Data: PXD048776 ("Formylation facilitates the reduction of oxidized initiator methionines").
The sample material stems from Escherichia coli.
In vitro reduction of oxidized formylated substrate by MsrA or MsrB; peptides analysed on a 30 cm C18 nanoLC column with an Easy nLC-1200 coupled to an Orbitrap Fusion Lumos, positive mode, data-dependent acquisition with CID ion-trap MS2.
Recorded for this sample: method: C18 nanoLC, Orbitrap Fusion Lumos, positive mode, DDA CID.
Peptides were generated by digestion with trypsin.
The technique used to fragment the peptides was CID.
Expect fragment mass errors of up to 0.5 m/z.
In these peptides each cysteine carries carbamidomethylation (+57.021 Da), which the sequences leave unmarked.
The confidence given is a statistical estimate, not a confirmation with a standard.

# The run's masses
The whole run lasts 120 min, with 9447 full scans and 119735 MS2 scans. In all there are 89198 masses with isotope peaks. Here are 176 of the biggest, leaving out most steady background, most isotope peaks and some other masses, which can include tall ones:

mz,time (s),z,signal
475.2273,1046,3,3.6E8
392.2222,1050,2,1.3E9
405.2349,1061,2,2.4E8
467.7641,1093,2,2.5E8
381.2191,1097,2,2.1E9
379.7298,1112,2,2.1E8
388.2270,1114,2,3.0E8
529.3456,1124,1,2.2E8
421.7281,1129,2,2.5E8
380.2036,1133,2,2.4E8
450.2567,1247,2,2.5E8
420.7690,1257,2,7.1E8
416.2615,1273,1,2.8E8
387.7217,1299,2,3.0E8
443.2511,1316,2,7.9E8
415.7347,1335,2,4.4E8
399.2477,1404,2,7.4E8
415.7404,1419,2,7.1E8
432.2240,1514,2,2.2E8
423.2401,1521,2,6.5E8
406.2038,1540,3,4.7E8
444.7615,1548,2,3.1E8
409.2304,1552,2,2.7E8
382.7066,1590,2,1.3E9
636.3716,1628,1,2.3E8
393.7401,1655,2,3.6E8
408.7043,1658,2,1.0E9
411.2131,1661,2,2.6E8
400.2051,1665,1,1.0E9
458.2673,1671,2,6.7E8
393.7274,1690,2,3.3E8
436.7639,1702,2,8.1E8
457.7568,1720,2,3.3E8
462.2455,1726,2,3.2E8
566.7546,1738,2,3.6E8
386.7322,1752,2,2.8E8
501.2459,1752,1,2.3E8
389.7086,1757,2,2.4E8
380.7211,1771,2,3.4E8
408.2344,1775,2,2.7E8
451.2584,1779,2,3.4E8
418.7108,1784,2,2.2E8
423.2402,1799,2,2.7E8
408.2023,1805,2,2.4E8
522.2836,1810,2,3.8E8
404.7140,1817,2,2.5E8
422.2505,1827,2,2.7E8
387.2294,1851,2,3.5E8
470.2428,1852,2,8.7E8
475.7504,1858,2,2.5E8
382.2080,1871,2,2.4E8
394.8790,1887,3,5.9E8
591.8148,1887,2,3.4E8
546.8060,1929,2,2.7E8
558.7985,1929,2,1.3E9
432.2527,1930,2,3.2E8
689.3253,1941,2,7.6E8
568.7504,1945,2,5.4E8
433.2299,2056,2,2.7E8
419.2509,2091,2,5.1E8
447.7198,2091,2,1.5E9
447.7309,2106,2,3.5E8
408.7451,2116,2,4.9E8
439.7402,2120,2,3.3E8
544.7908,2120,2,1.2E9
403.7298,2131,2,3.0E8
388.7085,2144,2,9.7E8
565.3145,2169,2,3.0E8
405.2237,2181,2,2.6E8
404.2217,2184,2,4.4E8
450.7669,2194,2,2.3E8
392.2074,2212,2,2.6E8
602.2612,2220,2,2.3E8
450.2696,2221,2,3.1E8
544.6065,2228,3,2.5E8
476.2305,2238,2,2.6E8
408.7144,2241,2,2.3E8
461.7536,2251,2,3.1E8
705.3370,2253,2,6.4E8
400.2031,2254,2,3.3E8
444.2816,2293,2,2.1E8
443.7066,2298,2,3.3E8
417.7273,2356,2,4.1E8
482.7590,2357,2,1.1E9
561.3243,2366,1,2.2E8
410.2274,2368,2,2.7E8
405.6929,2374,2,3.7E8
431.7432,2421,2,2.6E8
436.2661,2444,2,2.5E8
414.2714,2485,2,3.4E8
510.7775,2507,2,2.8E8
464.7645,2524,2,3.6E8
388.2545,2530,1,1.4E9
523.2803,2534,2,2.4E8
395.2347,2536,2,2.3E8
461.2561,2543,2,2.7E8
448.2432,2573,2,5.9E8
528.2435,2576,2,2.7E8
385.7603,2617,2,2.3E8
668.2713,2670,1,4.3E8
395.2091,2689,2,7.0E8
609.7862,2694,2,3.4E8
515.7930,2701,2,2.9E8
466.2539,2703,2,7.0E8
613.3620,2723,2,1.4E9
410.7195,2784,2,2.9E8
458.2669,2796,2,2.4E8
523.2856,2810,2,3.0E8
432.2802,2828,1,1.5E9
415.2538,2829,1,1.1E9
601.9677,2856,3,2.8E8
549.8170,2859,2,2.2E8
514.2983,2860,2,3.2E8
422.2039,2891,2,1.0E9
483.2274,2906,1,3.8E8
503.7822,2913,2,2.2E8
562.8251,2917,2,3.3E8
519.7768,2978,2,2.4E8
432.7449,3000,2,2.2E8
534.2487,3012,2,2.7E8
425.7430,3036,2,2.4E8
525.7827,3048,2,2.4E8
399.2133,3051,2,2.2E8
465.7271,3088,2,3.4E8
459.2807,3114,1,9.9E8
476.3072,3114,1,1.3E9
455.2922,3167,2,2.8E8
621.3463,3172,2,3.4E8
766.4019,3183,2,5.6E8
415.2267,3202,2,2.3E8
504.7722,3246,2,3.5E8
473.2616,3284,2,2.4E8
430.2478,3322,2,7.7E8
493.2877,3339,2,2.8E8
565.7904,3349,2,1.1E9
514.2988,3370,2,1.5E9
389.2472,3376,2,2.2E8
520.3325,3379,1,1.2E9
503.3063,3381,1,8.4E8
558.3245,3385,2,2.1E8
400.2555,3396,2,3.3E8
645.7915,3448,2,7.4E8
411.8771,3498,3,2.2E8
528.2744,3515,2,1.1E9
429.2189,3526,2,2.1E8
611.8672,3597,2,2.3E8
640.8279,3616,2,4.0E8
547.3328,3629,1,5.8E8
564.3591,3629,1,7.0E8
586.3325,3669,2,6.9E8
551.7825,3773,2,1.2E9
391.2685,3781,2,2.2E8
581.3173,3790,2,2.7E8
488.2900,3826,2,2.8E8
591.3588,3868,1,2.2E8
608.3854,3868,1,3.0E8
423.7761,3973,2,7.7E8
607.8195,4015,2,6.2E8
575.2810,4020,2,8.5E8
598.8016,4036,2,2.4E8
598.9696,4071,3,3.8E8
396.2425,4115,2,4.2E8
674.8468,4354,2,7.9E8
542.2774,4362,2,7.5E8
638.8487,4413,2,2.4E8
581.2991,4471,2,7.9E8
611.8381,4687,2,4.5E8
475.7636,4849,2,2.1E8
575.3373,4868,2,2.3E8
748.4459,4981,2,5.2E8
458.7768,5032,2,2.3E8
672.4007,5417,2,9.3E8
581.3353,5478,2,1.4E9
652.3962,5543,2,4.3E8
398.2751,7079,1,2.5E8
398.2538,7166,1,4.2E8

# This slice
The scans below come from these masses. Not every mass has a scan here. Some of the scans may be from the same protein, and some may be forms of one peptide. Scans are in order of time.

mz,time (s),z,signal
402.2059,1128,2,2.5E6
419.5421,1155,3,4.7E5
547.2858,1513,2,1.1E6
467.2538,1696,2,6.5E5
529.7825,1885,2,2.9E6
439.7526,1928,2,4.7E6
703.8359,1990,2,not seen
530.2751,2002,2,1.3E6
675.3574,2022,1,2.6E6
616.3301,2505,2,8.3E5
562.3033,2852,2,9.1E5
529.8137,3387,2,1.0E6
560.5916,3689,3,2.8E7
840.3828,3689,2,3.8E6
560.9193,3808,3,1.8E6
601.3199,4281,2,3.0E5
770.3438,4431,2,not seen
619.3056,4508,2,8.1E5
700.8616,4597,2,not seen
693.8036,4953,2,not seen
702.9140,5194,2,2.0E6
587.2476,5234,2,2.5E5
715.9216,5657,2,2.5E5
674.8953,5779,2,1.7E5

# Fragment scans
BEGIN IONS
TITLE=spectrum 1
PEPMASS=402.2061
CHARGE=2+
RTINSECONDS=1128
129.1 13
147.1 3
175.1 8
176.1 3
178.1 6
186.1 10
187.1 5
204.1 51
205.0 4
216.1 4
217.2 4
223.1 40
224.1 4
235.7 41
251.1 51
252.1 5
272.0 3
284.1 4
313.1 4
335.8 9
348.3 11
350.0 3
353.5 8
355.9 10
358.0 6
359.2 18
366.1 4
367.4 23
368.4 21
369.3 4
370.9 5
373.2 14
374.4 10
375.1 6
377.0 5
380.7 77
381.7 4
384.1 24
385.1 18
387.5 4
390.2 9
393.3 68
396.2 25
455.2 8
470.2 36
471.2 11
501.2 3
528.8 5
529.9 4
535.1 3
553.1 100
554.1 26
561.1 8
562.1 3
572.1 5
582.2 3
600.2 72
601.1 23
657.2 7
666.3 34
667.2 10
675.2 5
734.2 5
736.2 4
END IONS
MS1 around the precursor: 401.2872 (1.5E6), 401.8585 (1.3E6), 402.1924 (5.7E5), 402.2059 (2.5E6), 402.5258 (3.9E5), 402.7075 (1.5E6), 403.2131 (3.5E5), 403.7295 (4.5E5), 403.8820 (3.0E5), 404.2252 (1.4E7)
Peptide matches: {"HIYGEGK": "99%"}
Assigned peaks: 129.1 y1-H2O+ | 147.1 y1+ | 186.1 y2-H2O+ | 204.1 y2+ | 223.1 a2+ | 251.1 b2+ | 373.2 y4-NH3+ | 390.2 y4+ | 393.3 prec-H2O++ | 396.2 b3-H2O+ | 471.2 b4+ | 535.1 y5-H2O+ | 553.1 y5+ | 554.1 y5+ M+1 | 582.2 b5-H2O+ | 600.2 b5+ | 601.1 b5+ M+1 | 657.2 b6+ | 666.3 y6+ | 667.2 y6+ M+1

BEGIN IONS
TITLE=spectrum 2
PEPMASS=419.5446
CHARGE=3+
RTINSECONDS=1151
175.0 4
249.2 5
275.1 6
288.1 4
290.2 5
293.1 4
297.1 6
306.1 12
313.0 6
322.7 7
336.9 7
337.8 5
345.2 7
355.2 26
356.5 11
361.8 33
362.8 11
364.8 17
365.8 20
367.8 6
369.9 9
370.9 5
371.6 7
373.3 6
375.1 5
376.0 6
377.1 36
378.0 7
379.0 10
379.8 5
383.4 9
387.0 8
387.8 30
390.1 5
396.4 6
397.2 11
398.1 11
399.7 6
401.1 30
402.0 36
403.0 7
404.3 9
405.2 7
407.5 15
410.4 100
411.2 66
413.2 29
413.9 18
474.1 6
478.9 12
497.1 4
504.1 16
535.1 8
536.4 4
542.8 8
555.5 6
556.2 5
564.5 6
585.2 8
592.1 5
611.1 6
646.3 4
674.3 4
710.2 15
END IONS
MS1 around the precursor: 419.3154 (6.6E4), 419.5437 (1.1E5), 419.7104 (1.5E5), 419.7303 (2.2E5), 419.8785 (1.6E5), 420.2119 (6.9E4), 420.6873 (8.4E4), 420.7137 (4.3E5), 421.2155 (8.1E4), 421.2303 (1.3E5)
Peptide matches: {"GDKPHHYQFK": "95%"}
Assigned peaks: 361.8 y5++ | 398.1 b4+ | 404.3 y3-H2O+ | 413.9 prec-H2O+++ | 478.9 y7++ | 535.1 b5+ | 585.2 y4+

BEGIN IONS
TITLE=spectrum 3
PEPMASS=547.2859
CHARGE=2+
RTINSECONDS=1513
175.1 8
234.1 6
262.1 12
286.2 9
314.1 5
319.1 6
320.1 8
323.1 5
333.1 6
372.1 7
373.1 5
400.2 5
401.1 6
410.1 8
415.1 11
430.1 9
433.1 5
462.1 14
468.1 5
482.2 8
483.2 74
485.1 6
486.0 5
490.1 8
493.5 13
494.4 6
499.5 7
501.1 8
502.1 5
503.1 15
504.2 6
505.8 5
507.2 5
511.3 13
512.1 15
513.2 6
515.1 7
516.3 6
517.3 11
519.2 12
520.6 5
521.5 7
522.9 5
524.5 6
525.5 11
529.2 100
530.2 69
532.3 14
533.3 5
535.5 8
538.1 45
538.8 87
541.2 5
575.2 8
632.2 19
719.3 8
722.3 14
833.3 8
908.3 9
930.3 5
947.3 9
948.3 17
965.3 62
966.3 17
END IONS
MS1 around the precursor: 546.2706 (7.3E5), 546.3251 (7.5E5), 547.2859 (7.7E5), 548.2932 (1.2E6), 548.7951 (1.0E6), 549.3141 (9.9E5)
Peptide matches: {"KGGEFLSNNK": "99%"}
Assigned peaks: 372.1 b4+ | 462.1 y4+ | 483.2 y9++ | 501.1 b5-H2O+ | 519.2 b5+ | 538.1 prec-H2O++ | 575.2 y5+ | 632.2 b6+ | 719.3 b7+ | 722.3 y6+ | 908.3 y8+ | 930.3 b9-NH3+ | 947.3 b9+ | 948.3 y9-NH3+ | 965.3 y9+ | 966.3 y9+ M+1

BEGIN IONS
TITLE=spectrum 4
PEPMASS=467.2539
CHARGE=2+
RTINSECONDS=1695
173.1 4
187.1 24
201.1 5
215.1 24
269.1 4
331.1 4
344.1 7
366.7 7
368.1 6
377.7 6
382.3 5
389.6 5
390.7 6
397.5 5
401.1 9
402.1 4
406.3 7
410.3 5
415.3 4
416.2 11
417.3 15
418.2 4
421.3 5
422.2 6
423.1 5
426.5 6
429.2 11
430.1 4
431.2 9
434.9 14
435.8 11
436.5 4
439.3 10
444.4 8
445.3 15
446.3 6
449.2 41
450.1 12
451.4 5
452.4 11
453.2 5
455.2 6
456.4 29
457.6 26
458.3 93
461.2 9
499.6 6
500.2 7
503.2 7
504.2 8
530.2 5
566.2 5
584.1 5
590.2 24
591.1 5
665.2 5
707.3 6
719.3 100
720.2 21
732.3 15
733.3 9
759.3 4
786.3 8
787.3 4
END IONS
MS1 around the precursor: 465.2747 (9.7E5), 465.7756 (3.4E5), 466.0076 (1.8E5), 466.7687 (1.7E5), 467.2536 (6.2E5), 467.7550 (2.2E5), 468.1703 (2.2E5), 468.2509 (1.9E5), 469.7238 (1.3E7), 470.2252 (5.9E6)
Peptide matches: {"TLESSGAIR": "98%"}
Assigned peaks: 187.1 a2+ | 215.1 b2+ | 344.1 b3+ | 416.2 y4+ | 431.2 b4+ | 458.3 prec-H2O++ | 500.2 b5-H2O+ | 503.2 y5+ | 590.2 y6+ | 591.1 y6+ M+1 | 719.3 y7+ | 720.2 y7+ M+1 | 759.3 b8+

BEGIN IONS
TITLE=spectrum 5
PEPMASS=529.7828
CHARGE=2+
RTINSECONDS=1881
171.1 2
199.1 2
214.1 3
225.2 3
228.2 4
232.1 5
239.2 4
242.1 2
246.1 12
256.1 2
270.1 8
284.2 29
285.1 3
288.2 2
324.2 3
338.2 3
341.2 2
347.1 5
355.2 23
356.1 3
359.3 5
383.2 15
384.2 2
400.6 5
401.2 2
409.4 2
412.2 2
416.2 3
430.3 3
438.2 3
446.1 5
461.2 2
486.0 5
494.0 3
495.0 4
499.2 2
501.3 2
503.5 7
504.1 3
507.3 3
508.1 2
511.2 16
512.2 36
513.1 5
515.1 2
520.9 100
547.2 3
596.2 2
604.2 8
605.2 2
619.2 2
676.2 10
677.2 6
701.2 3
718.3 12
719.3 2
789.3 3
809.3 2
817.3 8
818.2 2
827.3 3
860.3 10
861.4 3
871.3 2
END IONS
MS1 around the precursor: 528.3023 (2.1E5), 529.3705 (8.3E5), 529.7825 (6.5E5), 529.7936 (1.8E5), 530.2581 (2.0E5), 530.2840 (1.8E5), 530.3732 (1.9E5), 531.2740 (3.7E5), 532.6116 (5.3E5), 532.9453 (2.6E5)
Peptide matches: {"QLVNGTVDGR": "99%"}
Assigned peaks: 225.2 b2-NH3+ | 232.1 y2+ | 242.1 b2+ | 324.2 b3-NH3+ | 341.2 b3+ | 347.1 y3+ | 438.2 b4-NH3+ | 446.1 y4+ | 512.2 b5+ | 513.1 b5+ M+1 | 520.9 prec-H2O++ | 547.2 y5+ | 596.2 b6-NH3+ | 604.2 y6+ | 605.2 y6+ M+1 | 701.2 y7-NH3+ | 718.3 y7+ | 719.3 y7+ M+1 | 809.3 b8-H2O+ | 817.3 y8+ | 818.2 y8+ M+1 | 827.3 b8+

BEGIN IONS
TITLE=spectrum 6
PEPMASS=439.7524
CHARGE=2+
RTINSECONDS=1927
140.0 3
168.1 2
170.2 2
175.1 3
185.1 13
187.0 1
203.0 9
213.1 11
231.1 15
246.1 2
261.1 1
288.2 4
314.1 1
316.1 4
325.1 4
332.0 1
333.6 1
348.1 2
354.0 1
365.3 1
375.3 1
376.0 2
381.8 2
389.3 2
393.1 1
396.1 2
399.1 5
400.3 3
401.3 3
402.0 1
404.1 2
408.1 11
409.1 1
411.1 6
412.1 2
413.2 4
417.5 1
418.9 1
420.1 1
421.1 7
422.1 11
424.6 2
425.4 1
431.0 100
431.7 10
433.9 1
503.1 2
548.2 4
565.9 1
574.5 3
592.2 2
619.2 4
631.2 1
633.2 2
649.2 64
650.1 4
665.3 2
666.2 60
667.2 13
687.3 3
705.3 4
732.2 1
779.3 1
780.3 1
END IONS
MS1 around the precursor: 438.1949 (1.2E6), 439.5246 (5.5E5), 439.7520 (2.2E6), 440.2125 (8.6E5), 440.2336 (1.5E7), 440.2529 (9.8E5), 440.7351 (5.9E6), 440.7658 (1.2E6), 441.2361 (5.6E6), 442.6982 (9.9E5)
Peptide matches: {"VIYQEVK": "99%"}
Assigned peaks: 185.1 a2+ | 213.1 b2+ | 348.1 a3+ | 431.0 prec-H2O++ | 431.7 prec-NH3++ | 633.2 b5+ | 649.2 y5-NH3+ | 650.1 y5-NH3+ M+1 | 666.2 y5+ | 667.2 y5+ M+1

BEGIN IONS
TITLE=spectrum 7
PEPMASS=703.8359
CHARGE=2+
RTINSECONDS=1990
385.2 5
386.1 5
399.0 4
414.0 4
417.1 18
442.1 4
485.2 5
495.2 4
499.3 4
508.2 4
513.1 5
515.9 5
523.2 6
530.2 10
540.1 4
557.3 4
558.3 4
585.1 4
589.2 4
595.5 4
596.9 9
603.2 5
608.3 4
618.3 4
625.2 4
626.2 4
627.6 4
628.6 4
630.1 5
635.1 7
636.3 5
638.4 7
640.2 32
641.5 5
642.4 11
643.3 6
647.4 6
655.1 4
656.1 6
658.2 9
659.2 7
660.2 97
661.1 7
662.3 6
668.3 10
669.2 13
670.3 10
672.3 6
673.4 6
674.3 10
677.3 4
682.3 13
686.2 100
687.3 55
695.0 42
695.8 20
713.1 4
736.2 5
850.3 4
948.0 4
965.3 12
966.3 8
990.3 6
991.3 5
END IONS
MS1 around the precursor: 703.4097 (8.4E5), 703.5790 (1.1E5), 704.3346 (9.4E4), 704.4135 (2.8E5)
Peptide matches: {"LTNIDNTW[Dioxidation]NQR": "40%", "none of these": "60%"}
Assigned peaks: 399.0 y3-H2O+ | 417.1 y3+ | 442.1 b4+ | 557.3 b5+ | 596.9 y9++ | 635.1 y4+ | 695.0 prec-H2O++ | 736.2 y5+ | 850.3 y6+ | 965.3 y7+ | 966.3 y7+ M+1 | 990.3 b8+ | 991.3 b8+ M+1

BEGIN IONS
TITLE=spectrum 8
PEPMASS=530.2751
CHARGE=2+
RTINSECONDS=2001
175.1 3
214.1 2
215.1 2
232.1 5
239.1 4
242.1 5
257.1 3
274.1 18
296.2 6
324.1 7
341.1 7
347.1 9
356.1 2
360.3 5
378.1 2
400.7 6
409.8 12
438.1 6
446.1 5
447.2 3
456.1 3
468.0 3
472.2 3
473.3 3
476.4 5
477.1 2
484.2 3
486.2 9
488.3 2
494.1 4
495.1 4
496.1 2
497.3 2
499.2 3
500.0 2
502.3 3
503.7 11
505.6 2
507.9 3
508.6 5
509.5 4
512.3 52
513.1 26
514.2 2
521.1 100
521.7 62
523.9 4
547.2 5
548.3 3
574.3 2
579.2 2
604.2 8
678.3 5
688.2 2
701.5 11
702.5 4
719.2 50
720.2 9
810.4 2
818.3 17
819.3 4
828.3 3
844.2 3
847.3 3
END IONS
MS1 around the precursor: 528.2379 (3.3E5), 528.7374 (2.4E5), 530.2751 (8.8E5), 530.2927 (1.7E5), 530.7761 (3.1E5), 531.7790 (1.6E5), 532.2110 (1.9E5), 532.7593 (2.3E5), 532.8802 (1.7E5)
Compared with scan 5, the neutral mass is about 0.98 Da heavier. Recurring here: scan 5's b2+, b3+, y2+, y3+, y4+, y5+ and y6+.
Peptide matches: {"QLVN[Deamidated]GTVDGR": "99%"}
Assigned peaks: 175.1 y1+ | 232.1 y2+ | 242.1 b2+ | 274.1 y5++ | 324.1 b3-NH3+ | 341.1 b3+ | 347.1 y3+ | 409.8 y8++ | 438.1 b4-H2O+ | 446.1 y4+ | 456.1 b4+ | 521.1 prec-H2O++ | 547.2 y5+ | 604.2 y6+ | 719.2 y7+ | 720.2 y7+ M+1 | 810.4 b8-H2O+ | 818.3 y8+ | 819.3 y8+ M+1 | 828.3 b8+

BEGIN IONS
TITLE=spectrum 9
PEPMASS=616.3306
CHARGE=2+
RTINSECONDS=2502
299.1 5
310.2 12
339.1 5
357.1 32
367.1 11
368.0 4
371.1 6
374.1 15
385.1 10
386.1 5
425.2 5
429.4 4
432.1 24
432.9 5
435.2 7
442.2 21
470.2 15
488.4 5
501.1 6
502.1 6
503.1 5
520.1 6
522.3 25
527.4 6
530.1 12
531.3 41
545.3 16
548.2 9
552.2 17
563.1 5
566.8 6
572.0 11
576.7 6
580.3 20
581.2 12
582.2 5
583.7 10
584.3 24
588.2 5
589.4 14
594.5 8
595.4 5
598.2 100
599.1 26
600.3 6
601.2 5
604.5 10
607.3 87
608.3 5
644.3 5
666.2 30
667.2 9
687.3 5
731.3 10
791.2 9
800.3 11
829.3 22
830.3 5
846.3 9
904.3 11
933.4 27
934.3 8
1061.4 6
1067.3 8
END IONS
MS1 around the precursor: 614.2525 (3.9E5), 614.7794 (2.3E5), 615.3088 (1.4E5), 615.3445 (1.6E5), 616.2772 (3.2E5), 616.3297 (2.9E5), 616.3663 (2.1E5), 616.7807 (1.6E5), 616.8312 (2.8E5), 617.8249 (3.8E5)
Peptide matches: {"VAQSDSVIN[Deamidated]GLK": "95%"}
Assigned peaks: 357.1 y7-H2O++ | 432.1 y4+ | 432.9 y4+ M+1 | 501.1 b5+ | 527.4 y5-H2O+ | 531.3 y10++ | 545.3 y5+ | 566.8 y11++ | 588.2 b6+ | 607.3 prec-H2O++ | 644.3 y6+ | 687.3 b7+ | 731.3 y7+ | 800.3 b8+ | 829.3 y8-NH3+ | 830.3 y8-NH3+ M+1 | 846.3 y8+ | 933.4 y9+ | 934.3 y9+ M+1 | 1061.4 y10+ | 1067.3 b11-H2O+

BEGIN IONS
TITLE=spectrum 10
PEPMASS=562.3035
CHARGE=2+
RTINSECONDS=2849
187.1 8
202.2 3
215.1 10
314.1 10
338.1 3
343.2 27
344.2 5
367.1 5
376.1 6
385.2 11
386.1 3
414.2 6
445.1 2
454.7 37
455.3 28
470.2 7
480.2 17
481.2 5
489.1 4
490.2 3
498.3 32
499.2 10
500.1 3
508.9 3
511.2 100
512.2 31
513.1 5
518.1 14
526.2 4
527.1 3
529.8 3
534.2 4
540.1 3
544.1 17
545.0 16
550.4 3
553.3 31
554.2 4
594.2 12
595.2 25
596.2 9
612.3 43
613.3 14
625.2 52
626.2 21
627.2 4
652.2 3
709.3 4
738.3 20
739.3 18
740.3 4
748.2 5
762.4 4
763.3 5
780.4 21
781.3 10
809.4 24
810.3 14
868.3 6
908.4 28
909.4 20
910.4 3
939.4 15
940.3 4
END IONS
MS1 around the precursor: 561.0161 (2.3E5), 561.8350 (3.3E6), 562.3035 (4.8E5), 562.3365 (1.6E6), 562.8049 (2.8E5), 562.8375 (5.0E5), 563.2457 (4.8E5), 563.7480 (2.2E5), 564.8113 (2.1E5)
Peptide matches: {"LAAESYLTQK": "90%"}
Assigned peaks: 367.1 b4-H2O+ | 376.1 y3+ | 385.2 b4+ | 386.1 b4+ M+1 | 553.3 prec-H2O++ | 652.2 y5+ | 748.2 b7+ | 868.3 y7+ | 939.4 y8+ | 940.3 y8+ M+1

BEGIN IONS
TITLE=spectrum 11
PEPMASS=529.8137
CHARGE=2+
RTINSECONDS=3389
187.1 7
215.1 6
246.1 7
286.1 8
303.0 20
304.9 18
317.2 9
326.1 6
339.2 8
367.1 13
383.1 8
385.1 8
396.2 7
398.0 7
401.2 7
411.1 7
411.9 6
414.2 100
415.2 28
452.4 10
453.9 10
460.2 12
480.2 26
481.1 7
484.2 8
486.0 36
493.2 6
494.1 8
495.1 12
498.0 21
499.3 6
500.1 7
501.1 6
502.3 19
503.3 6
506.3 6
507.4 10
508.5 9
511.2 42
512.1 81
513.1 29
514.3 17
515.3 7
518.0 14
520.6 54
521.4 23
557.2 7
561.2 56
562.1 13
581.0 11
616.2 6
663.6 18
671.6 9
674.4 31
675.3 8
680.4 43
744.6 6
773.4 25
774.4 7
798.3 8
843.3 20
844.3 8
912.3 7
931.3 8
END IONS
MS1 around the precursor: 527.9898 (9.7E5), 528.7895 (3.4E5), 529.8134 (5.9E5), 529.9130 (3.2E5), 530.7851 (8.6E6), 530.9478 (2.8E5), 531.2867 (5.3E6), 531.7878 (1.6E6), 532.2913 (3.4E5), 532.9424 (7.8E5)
Peptide matches: {"EGVVITTLAR": "90%"}
Assigned peaks: 187.1 b2+ | 246.1 y2+ | 286.1 b3+ | 367.1 b4-H2O+ | 385.1 b4+ | 460.2 y4+ | 480.2 b5-H2O+ | 481.1 b5-H2O+ M+1 | 520.6 prec-H2O++ | 561.2 y5+ | 562.1 y5+ M+1 | 674.4 y6+ | 675.3 y6+ M+1 | 773.4 y7+ | 774.4 y7+ M+1

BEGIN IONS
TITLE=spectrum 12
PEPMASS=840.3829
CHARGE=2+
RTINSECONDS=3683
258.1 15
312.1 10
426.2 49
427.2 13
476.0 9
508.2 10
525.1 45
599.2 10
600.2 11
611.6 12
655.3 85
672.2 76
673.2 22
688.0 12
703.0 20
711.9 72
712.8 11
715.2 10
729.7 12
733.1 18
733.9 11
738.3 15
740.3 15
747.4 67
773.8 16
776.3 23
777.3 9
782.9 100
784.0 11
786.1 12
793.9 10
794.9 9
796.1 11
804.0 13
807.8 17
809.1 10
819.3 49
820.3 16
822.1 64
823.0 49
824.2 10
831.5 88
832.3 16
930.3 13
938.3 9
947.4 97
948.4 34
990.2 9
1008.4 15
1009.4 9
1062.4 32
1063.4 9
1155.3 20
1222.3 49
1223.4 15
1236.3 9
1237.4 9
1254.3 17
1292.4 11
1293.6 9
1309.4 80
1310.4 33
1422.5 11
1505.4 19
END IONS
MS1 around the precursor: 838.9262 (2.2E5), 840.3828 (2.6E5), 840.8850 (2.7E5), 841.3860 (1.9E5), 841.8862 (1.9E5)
Peptide matches: {"DAALSCDQFFVNHR": "99%"}
Assigned peaks: 258.1 b3+ | 312.1 y2+ | 426.2 y3+ | 427.2 y3+ M+1 | 508.2 y4-NH3+ | 525.1 y4+ | 600.2 b6-H2O+ | 611.6 y9++ | 655.3 y10++ | 672.2 y5+ | 673.2 y5+ M+1 | 711.9 y11++ | 715.2 b7-H2O+ | 733.1 b7+ | 733.9 b7+ M+1 | 747.4 y12++ | 773.8 y13-H2O++ | 782.9 y13++ | 819.3 y6+ | 820.3 y6+ M+1 | 831.5 prec-H2O++ | 930.3 y7-NH3+ | 947.4 y7+ | 948.4 y7+ M+1 | 1008.4 b9+ | 1009.4 b9+ M+1 | 1062.4 y8+ | 1063.4 y8+ M+1 | 1155.3 b10+ | 1222.3 y9+ | 1223.4 y9+ M+1 | 1254.3 b11+ | 1292.4 y10-NH3+ | 1293.6 y10-NH3+ M+1 | 1309.4 y10+ | 1310.4 y10+ M+1 | 1422.5 y11+ | 1505.4 b13+

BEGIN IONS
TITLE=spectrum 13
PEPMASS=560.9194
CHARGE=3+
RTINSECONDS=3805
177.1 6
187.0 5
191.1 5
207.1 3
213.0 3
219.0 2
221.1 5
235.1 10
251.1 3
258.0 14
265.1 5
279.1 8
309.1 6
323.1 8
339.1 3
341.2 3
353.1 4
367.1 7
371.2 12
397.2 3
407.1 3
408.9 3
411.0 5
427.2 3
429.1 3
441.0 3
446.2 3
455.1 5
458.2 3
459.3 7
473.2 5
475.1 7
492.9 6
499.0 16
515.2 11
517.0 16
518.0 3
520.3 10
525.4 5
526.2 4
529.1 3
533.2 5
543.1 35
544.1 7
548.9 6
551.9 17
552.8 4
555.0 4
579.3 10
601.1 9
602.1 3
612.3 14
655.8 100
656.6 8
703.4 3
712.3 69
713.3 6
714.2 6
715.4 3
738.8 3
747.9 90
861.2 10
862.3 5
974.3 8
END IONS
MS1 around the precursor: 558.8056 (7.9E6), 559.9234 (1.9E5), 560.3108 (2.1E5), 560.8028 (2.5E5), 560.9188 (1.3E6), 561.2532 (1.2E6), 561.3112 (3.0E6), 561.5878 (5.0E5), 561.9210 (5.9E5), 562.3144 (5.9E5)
Peptide matches: {"DAALSCDQFFVN[Deamidated]HR": "95%"}
Assigned peaks: 187.0 b2+ | 258.0 b3+ | 353.1 b4-H2O+ | 371.2 b4+ | 427.2 y3+ | 458.2 b5+ | 499.0 y12+++ | 612.3 y9++ | 655.8 y10++ | 712.3 y11++ | 747.9 y12++ | 861.2 b8+ | 862.3 b8+ M+1

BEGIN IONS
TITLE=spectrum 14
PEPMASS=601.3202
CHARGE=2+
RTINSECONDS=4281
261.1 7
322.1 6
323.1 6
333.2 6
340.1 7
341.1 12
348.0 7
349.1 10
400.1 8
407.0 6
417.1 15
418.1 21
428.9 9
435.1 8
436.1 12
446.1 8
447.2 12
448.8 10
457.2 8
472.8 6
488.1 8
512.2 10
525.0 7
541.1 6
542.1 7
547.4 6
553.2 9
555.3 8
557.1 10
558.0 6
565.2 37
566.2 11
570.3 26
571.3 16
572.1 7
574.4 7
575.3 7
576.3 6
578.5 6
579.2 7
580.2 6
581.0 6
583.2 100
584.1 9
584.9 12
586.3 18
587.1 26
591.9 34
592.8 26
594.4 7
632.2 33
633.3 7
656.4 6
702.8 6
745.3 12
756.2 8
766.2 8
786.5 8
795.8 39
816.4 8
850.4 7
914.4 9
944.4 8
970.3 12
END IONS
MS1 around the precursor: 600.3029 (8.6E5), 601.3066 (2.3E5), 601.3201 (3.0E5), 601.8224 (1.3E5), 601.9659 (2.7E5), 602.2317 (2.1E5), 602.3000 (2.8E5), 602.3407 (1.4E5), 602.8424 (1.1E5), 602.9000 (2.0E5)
Peptide matches: {"AWQALGEITGR": "99%"}
Assigned peaks: 333.2 y3+ | 446.1 y4+ | 457.2 b4+ | 472.8 y9++ | 553.2 b5-NH3+ | 570.3 b5+ | 591.9 prec-H2O++ | 632.2 y6+ | 633.3 y6+ M+1 | 745.3 y7+ | 756.2 b7+ | 816.4 y8+ | 944.4 y9+ | 970.3 b9+

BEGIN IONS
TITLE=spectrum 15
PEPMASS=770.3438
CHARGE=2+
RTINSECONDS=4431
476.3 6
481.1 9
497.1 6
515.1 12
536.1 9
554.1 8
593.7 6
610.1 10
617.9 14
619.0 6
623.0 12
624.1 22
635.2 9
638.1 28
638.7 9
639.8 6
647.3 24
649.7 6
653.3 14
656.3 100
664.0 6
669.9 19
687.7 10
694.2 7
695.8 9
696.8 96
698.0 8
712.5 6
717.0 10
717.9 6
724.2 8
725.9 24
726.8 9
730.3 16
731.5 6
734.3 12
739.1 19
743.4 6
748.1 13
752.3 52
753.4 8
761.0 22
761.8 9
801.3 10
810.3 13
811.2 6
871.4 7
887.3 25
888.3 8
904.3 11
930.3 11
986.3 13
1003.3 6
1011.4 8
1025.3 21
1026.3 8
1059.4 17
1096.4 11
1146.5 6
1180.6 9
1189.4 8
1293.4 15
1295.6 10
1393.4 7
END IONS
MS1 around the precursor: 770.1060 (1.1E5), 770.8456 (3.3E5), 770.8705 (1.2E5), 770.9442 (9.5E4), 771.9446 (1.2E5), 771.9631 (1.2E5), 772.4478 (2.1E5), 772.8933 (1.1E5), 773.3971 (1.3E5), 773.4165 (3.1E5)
Peptide matches: {"SQDLASQAEESFVE": "99%"}
Assigned peaks: 481.1 y4+ | 497.1 b5-H2O+ | 515.1 b5+ | 610.1 y5+ | 730.3 b7+ | 739.1 y6+ | 801.3 b8+ | 810.3 y7+ | 811.2 y7+ M+1 | 930.3 b9+ | 1025.3 y9+ | 1026.3 y9+ M+1 | 1059.4 b10+ | 1096.4 y10+ | 1146.5 b11+ | 1293.4 b12+

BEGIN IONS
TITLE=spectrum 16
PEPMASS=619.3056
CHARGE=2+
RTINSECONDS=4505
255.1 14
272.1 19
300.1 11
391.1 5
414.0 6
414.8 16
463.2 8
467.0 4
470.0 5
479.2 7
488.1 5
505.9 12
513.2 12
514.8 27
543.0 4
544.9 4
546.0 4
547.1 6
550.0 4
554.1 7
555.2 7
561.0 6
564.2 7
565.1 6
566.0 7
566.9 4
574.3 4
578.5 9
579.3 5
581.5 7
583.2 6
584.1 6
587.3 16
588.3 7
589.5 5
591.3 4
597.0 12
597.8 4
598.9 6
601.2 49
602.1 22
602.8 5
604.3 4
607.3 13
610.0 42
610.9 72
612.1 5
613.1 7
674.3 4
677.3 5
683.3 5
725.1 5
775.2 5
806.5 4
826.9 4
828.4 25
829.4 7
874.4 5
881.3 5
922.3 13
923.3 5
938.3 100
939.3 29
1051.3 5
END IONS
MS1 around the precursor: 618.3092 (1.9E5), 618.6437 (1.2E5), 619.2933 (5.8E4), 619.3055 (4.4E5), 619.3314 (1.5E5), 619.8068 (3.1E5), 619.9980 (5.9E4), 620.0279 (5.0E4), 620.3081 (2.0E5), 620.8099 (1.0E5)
Peptide matches: {"WLGGM[Oxidation]LTNW[Oxidation]K": "65%", "none of these": "35%"}
Assigned peaks: 272.1 a2+ | 300.1 b2+ | 414.0 b4+ | 463.2 y3+ | 547.1 y4-NH3+ | 561.0 b5+ | 564.2 y4+ | 610.0 prec-H2O++ | 674.3 b6+ | 677.3 y5+ | 775.2 b7+ | 881.3 y7+ | 938.3 y8+ | 939.3 y8+ M+1 | 1051.3 y9+

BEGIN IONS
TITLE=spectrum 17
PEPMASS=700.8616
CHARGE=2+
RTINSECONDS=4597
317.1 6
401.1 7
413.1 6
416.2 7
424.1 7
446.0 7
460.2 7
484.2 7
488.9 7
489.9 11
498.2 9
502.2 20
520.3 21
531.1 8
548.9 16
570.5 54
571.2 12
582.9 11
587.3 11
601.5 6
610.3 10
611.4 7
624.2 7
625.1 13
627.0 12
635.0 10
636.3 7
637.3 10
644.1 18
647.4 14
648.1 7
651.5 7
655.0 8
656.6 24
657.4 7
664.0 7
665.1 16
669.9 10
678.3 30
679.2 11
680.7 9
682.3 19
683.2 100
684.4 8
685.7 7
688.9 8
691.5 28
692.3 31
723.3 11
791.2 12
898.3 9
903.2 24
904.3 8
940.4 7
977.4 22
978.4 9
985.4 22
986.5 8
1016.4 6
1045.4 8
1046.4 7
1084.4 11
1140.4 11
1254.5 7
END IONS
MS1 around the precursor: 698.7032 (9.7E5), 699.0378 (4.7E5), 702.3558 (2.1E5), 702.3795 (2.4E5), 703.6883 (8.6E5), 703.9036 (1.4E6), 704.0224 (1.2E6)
Peptide matches: {"GGPIVWISETDAR": "90%"}
Assigned peaks: 424.1 b5+ | 610.3 b6+ | 644.1 y11++ | 678.3 y6+ | 679.2 y6+ M+1 | 723.3 b7+ | 791.2 y7+ | 977.4 y8+ | 978.4 y8+ M+1

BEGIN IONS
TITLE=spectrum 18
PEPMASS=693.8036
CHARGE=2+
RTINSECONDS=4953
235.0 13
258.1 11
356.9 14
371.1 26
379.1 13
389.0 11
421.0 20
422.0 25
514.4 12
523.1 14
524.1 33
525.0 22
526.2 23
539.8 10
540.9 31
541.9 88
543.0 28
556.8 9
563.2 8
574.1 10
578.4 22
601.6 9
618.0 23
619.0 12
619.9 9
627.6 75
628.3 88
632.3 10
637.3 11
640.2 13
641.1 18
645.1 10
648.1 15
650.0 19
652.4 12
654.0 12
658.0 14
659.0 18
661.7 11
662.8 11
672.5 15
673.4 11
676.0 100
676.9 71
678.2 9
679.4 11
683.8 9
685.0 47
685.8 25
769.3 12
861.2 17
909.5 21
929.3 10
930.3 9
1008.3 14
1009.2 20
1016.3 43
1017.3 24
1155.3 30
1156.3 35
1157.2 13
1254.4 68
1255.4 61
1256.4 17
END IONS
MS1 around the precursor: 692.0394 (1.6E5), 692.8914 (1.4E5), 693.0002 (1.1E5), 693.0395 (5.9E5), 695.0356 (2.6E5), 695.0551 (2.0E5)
Against scan 12, this peptide measures about 293.16 Da lighter. Shared peaks include scan 12's b3+, b9+, b10+ and b11+. Shifted by that mass: scan 12's y5+ to 379.1 (y3+ here), y6+ to 526.2 (y4+ here), y8+ to 769.3 (y6+ here), y9+ to 929.3 (y7+ here), y10+ to 1016.3 (y8+ here).
Peptide matches: {"DAALSCDQFFVN": "99%"}
Assigned peaks: 258.1 b3+ | 371.1 b4+ | 379.1 y3+ | 526.2 y4+ | 618.0 b6+ | 685.0 prec-H2O++ | 769.3 y6+ | 861.2 b8+ | 929.3 y7+ | 1008.3 b9+ | 1016.3 y8+ | 1017.3 y8+ M+1 | 1155.3 b10+ | 1254.4 b11+ | 1255.4 b11+ M+1

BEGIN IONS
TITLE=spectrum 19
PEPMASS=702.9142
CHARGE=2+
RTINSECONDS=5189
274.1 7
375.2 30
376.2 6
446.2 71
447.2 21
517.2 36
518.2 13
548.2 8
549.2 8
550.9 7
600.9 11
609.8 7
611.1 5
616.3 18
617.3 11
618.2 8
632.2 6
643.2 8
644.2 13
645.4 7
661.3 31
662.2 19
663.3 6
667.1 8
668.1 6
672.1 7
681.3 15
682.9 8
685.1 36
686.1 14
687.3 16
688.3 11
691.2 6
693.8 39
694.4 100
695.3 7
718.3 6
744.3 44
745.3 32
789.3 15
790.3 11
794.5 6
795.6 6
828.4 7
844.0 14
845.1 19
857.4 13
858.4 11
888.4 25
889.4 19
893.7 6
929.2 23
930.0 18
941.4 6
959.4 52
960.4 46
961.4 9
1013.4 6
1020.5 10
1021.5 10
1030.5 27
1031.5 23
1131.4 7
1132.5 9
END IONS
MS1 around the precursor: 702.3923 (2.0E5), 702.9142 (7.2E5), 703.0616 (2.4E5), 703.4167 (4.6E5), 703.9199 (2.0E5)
Peptide matches: {"AVTLYLGAVAATVR": "99%"}
Assigned peaks: 274.1 y2+ | 375.2 y3+ | 376.2 y3+ M+1 | 446.2 y4+ | 447.2 y4+ M+1 | 517.2 y5+ | 518.2 y5+ M+1 | 548.2 b5+ | 616.3 y6+ | 643.2 b6-H2O+ | 661.3 b6+ | 687.3 y7+ | 693.8 prec-H2O++ | 718.3 b7+ | 744.3 y8+ | 789.3 b8+ | 857.4 y9+ | 888.4 b9+ | 941.4 b10-H2O+ | 959.4 b10+ | 1020.5 y10+ | 1030.5 b11+ | 1031.5 b11+ M+1 | 1131.4 b12+

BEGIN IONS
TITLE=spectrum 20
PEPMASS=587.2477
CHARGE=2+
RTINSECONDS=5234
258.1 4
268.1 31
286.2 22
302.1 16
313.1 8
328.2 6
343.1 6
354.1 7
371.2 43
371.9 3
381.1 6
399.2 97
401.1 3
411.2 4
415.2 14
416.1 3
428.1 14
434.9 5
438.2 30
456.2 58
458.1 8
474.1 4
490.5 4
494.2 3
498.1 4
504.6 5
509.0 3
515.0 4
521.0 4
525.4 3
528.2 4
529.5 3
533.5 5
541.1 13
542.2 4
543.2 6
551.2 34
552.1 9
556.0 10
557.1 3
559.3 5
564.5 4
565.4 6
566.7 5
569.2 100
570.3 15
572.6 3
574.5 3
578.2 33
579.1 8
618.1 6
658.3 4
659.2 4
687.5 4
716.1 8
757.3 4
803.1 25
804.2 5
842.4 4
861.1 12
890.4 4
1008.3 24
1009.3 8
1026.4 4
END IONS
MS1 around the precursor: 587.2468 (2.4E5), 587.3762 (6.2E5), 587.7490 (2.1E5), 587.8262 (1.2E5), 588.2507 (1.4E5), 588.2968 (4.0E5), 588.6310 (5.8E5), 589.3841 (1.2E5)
Compared with scan 18, the neutral mass is about 213.11 Da lighter. Shared peaks include scan 18's b3+, b4+, b6+, b8+ and b9+. Moved by the same mass: scan 18's y4+ to 313.1 (y2+ here), y6+ to 556.0 (y4+ here), y7+ to 716.1 (y5+ here), y8+ to 803.1 (y6+ here).
Peptide matches: {"DAALSCDQFF": "98%"}
Assigned peaks: 258.1 b3+ | 313.1 y2+ | 343.1 a4+ | 371.2 b4+ | 458.1 b5+ | 556.0 y4+ | 557.1 y4+ M+1 | 578.2 prec-H2O++ | 618.1 b6+ | 716.1 y5+ | 803.1 y6+ | 804.2 y6+ M+1 | 861.1 b8+ | 1008.3 b9+ | 1009.3 b9+ M+1

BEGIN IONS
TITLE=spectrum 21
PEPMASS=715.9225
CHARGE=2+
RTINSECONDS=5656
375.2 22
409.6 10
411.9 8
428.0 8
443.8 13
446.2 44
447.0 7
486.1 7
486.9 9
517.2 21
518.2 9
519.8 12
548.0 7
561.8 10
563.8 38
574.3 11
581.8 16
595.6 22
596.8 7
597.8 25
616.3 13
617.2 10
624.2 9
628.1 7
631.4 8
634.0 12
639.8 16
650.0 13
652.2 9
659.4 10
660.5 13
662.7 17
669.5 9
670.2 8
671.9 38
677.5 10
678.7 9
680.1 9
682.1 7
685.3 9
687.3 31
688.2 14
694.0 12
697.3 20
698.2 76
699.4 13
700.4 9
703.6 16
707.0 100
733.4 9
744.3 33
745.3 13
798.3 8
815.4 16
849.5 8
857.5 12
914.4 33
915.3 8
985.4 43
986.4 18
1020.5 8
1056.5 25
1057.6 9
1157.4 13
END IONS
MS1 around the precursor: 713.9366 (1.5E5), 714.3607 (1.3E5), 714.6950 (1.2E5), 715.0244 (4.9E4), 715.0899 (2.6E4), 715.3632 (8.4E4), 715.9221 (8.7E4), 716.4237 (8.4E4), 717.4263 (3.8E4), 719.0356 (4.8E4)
Against scan 19, this peptide measures about 26.02 Da heavier. The peaks in common include that scan's y3+, y4+, y5+, y6+, y8+, y9+ and y10+. Shifted by that mass: scan 19's b5+ to 574.3, b8+ to 815.4, b9+ to 914.4, b10+ to 985.4, b11+ to 1056.5.
Peptide matches: {"[Delta:H(2)C(2)]-AVTLYLGAVAATVR": "90%"}
Assigned peaks: 375.2 y3+ | 446.2 y4+ | 447.0 y4+ M+1 | 517.2 y5+ | 518.2 y5+ M+1 | 574.3 b5+ | 616.3 y6+ | 687.3 y7+ or b6+ | 707.0 prec-H2O++ | 744.3 y8+ | 745.3 y8+ M+1 | 815.4 b8+ | 857.5 y9+ | 914.4 b9+ | 915.3 b9+ M+1 | 985.4 b10+ | 986.4 b10+ M+1 | 1020.5 y10+ | 1056.5 b11+ | 1057.6 b11+ M+1

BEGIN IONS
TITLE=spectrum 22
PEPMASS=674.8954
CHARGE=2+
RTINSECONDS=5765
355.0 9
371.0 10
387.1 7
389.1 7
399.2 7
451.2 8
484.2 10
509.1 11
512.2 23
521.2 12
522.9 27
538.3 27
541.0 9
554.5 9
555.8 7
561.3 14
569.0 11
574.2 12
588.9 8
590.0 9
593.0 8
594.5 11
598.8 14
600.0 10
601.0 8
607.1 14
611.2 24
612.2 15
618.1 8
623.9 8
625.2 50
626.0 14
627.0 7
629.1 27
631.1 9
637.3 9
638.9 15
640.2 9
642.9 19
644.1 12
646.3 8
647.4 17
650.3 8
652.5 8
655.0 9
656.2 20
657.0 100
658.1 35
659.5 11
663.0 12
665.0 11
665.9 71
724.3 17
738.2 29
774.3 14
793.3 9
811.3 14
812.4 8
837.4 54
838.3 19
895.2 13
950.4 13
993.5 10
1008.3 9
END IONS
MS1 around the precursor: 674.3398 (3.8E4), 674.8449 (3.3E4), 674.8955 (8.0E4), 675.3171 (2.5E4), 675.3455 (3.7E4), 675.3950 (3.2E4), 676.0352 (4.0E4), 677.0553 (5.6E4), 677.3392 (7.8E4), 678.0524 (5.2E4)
Peptide matches: {"LGDLIVLSSIYR": "99%"}
Assigned peaks: 399.2 b4+ | 451.2 y3+ | 484.2 a5+ | 512.2 b5+ | 521.2 y4-NH3+ | 590.0 y10++ | 611.2 b6+ | 618.1 y11++ | 625.2 y5+ | 626.0 y5+ M+1 | 665.9 prec-H2O++ | 724.3 b7+ | 738.2 y6+ | 811.3 b8+ | 812.4 b8+ M+1 | 837.4 y7+ | 838.3 y7+ M+1 | 950.4 y8+ | 993.5 b10-H2O+

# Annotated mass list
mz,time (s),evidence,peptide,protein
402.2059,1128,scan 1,HIYGEGK,waaU
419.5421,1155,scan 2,GDKPHHYQFK,ybcL
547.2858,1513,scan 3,KGGEFLSNNK,waaU
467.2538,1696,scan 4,TLESSGAIR,yhfZ
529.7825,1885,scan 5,QLVNGTVDGR,gpmB
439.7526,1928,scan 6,VIYQEVK,waaU
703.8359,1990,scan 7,LTNIDNTW[Dioxidation]NQR (only a guess),"ygiM, if the peptide is right"
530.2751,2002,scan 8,QLVN[Deamidated]GTVDGR,gpmB
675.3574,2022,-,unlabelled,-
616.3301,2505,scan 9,VAQSDSVIN[Deamidated]GLK,ygiM
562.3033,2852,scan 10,LAAESYLTQK,yhfZ
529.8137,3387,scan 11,EGVVITTLAR,yhfZ
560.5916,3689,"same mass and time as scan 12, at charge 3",DAALSCDQFFVNHR,rpsB
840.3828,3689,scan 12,DAALSCDQFFVNHR,rpsB
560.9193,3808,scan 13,DAALSCDQFFVN[Deamidated]HR,rpsB
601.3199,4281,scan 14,AWQALGEITGR,narZ
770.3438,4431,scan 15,SQDLASQAEESFVE,rpsB
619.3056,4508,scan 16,WLGGM[Oxidation]LTNW[Oxidation]K (uncertain),"rpsB, if the peptide is right"
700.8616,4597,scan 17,GGPIVWISETDAR,narZ
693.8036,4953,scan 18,DAALSCDQFFVN,rpsB
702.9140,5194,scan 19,AVTLYLGAVAATVR,rpsB
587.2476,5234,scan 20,DAALSCDQFF,rpsB
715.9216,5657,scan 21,[Delta:H(2)C(2)]-AVTLYLGAVAATVR,rpsB
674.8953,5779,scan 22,LGDLIVLSSIYR,waaU

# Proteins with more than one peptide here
- Scans 1, 3, 6 and 22: 4 peptides of Putative lipopolysaccharide heptosyltransferase 4 (waaU, P27242). These scans cover residues 52-63, 79-88, 178-184 and 231-237 of its 357 residues.
- Scans 4, 10 and 11: 3 peptides of Uncharacterized protein YhfZ (yhfZ, P45552). These scans cover residues 9-18, 52-60 and 144-153 of its 301 residues.
- Scans 12, 13, 15, 18, 19, 20 and 21: 5 peptides of Small ribosomal subunit protein uS2 (rpsB, P0A7V2). These scans cover residues 82-95, 209-222 and 226-239 of its 241 residues. Scan 16 may belong here too.
- Scans 14 and 17: 2 peptides of Respiratory nitrate reductase 2 alpha chain (narZ, P19319). These scans cover residues 970-980 and 1113-1125 of its 1246 residues.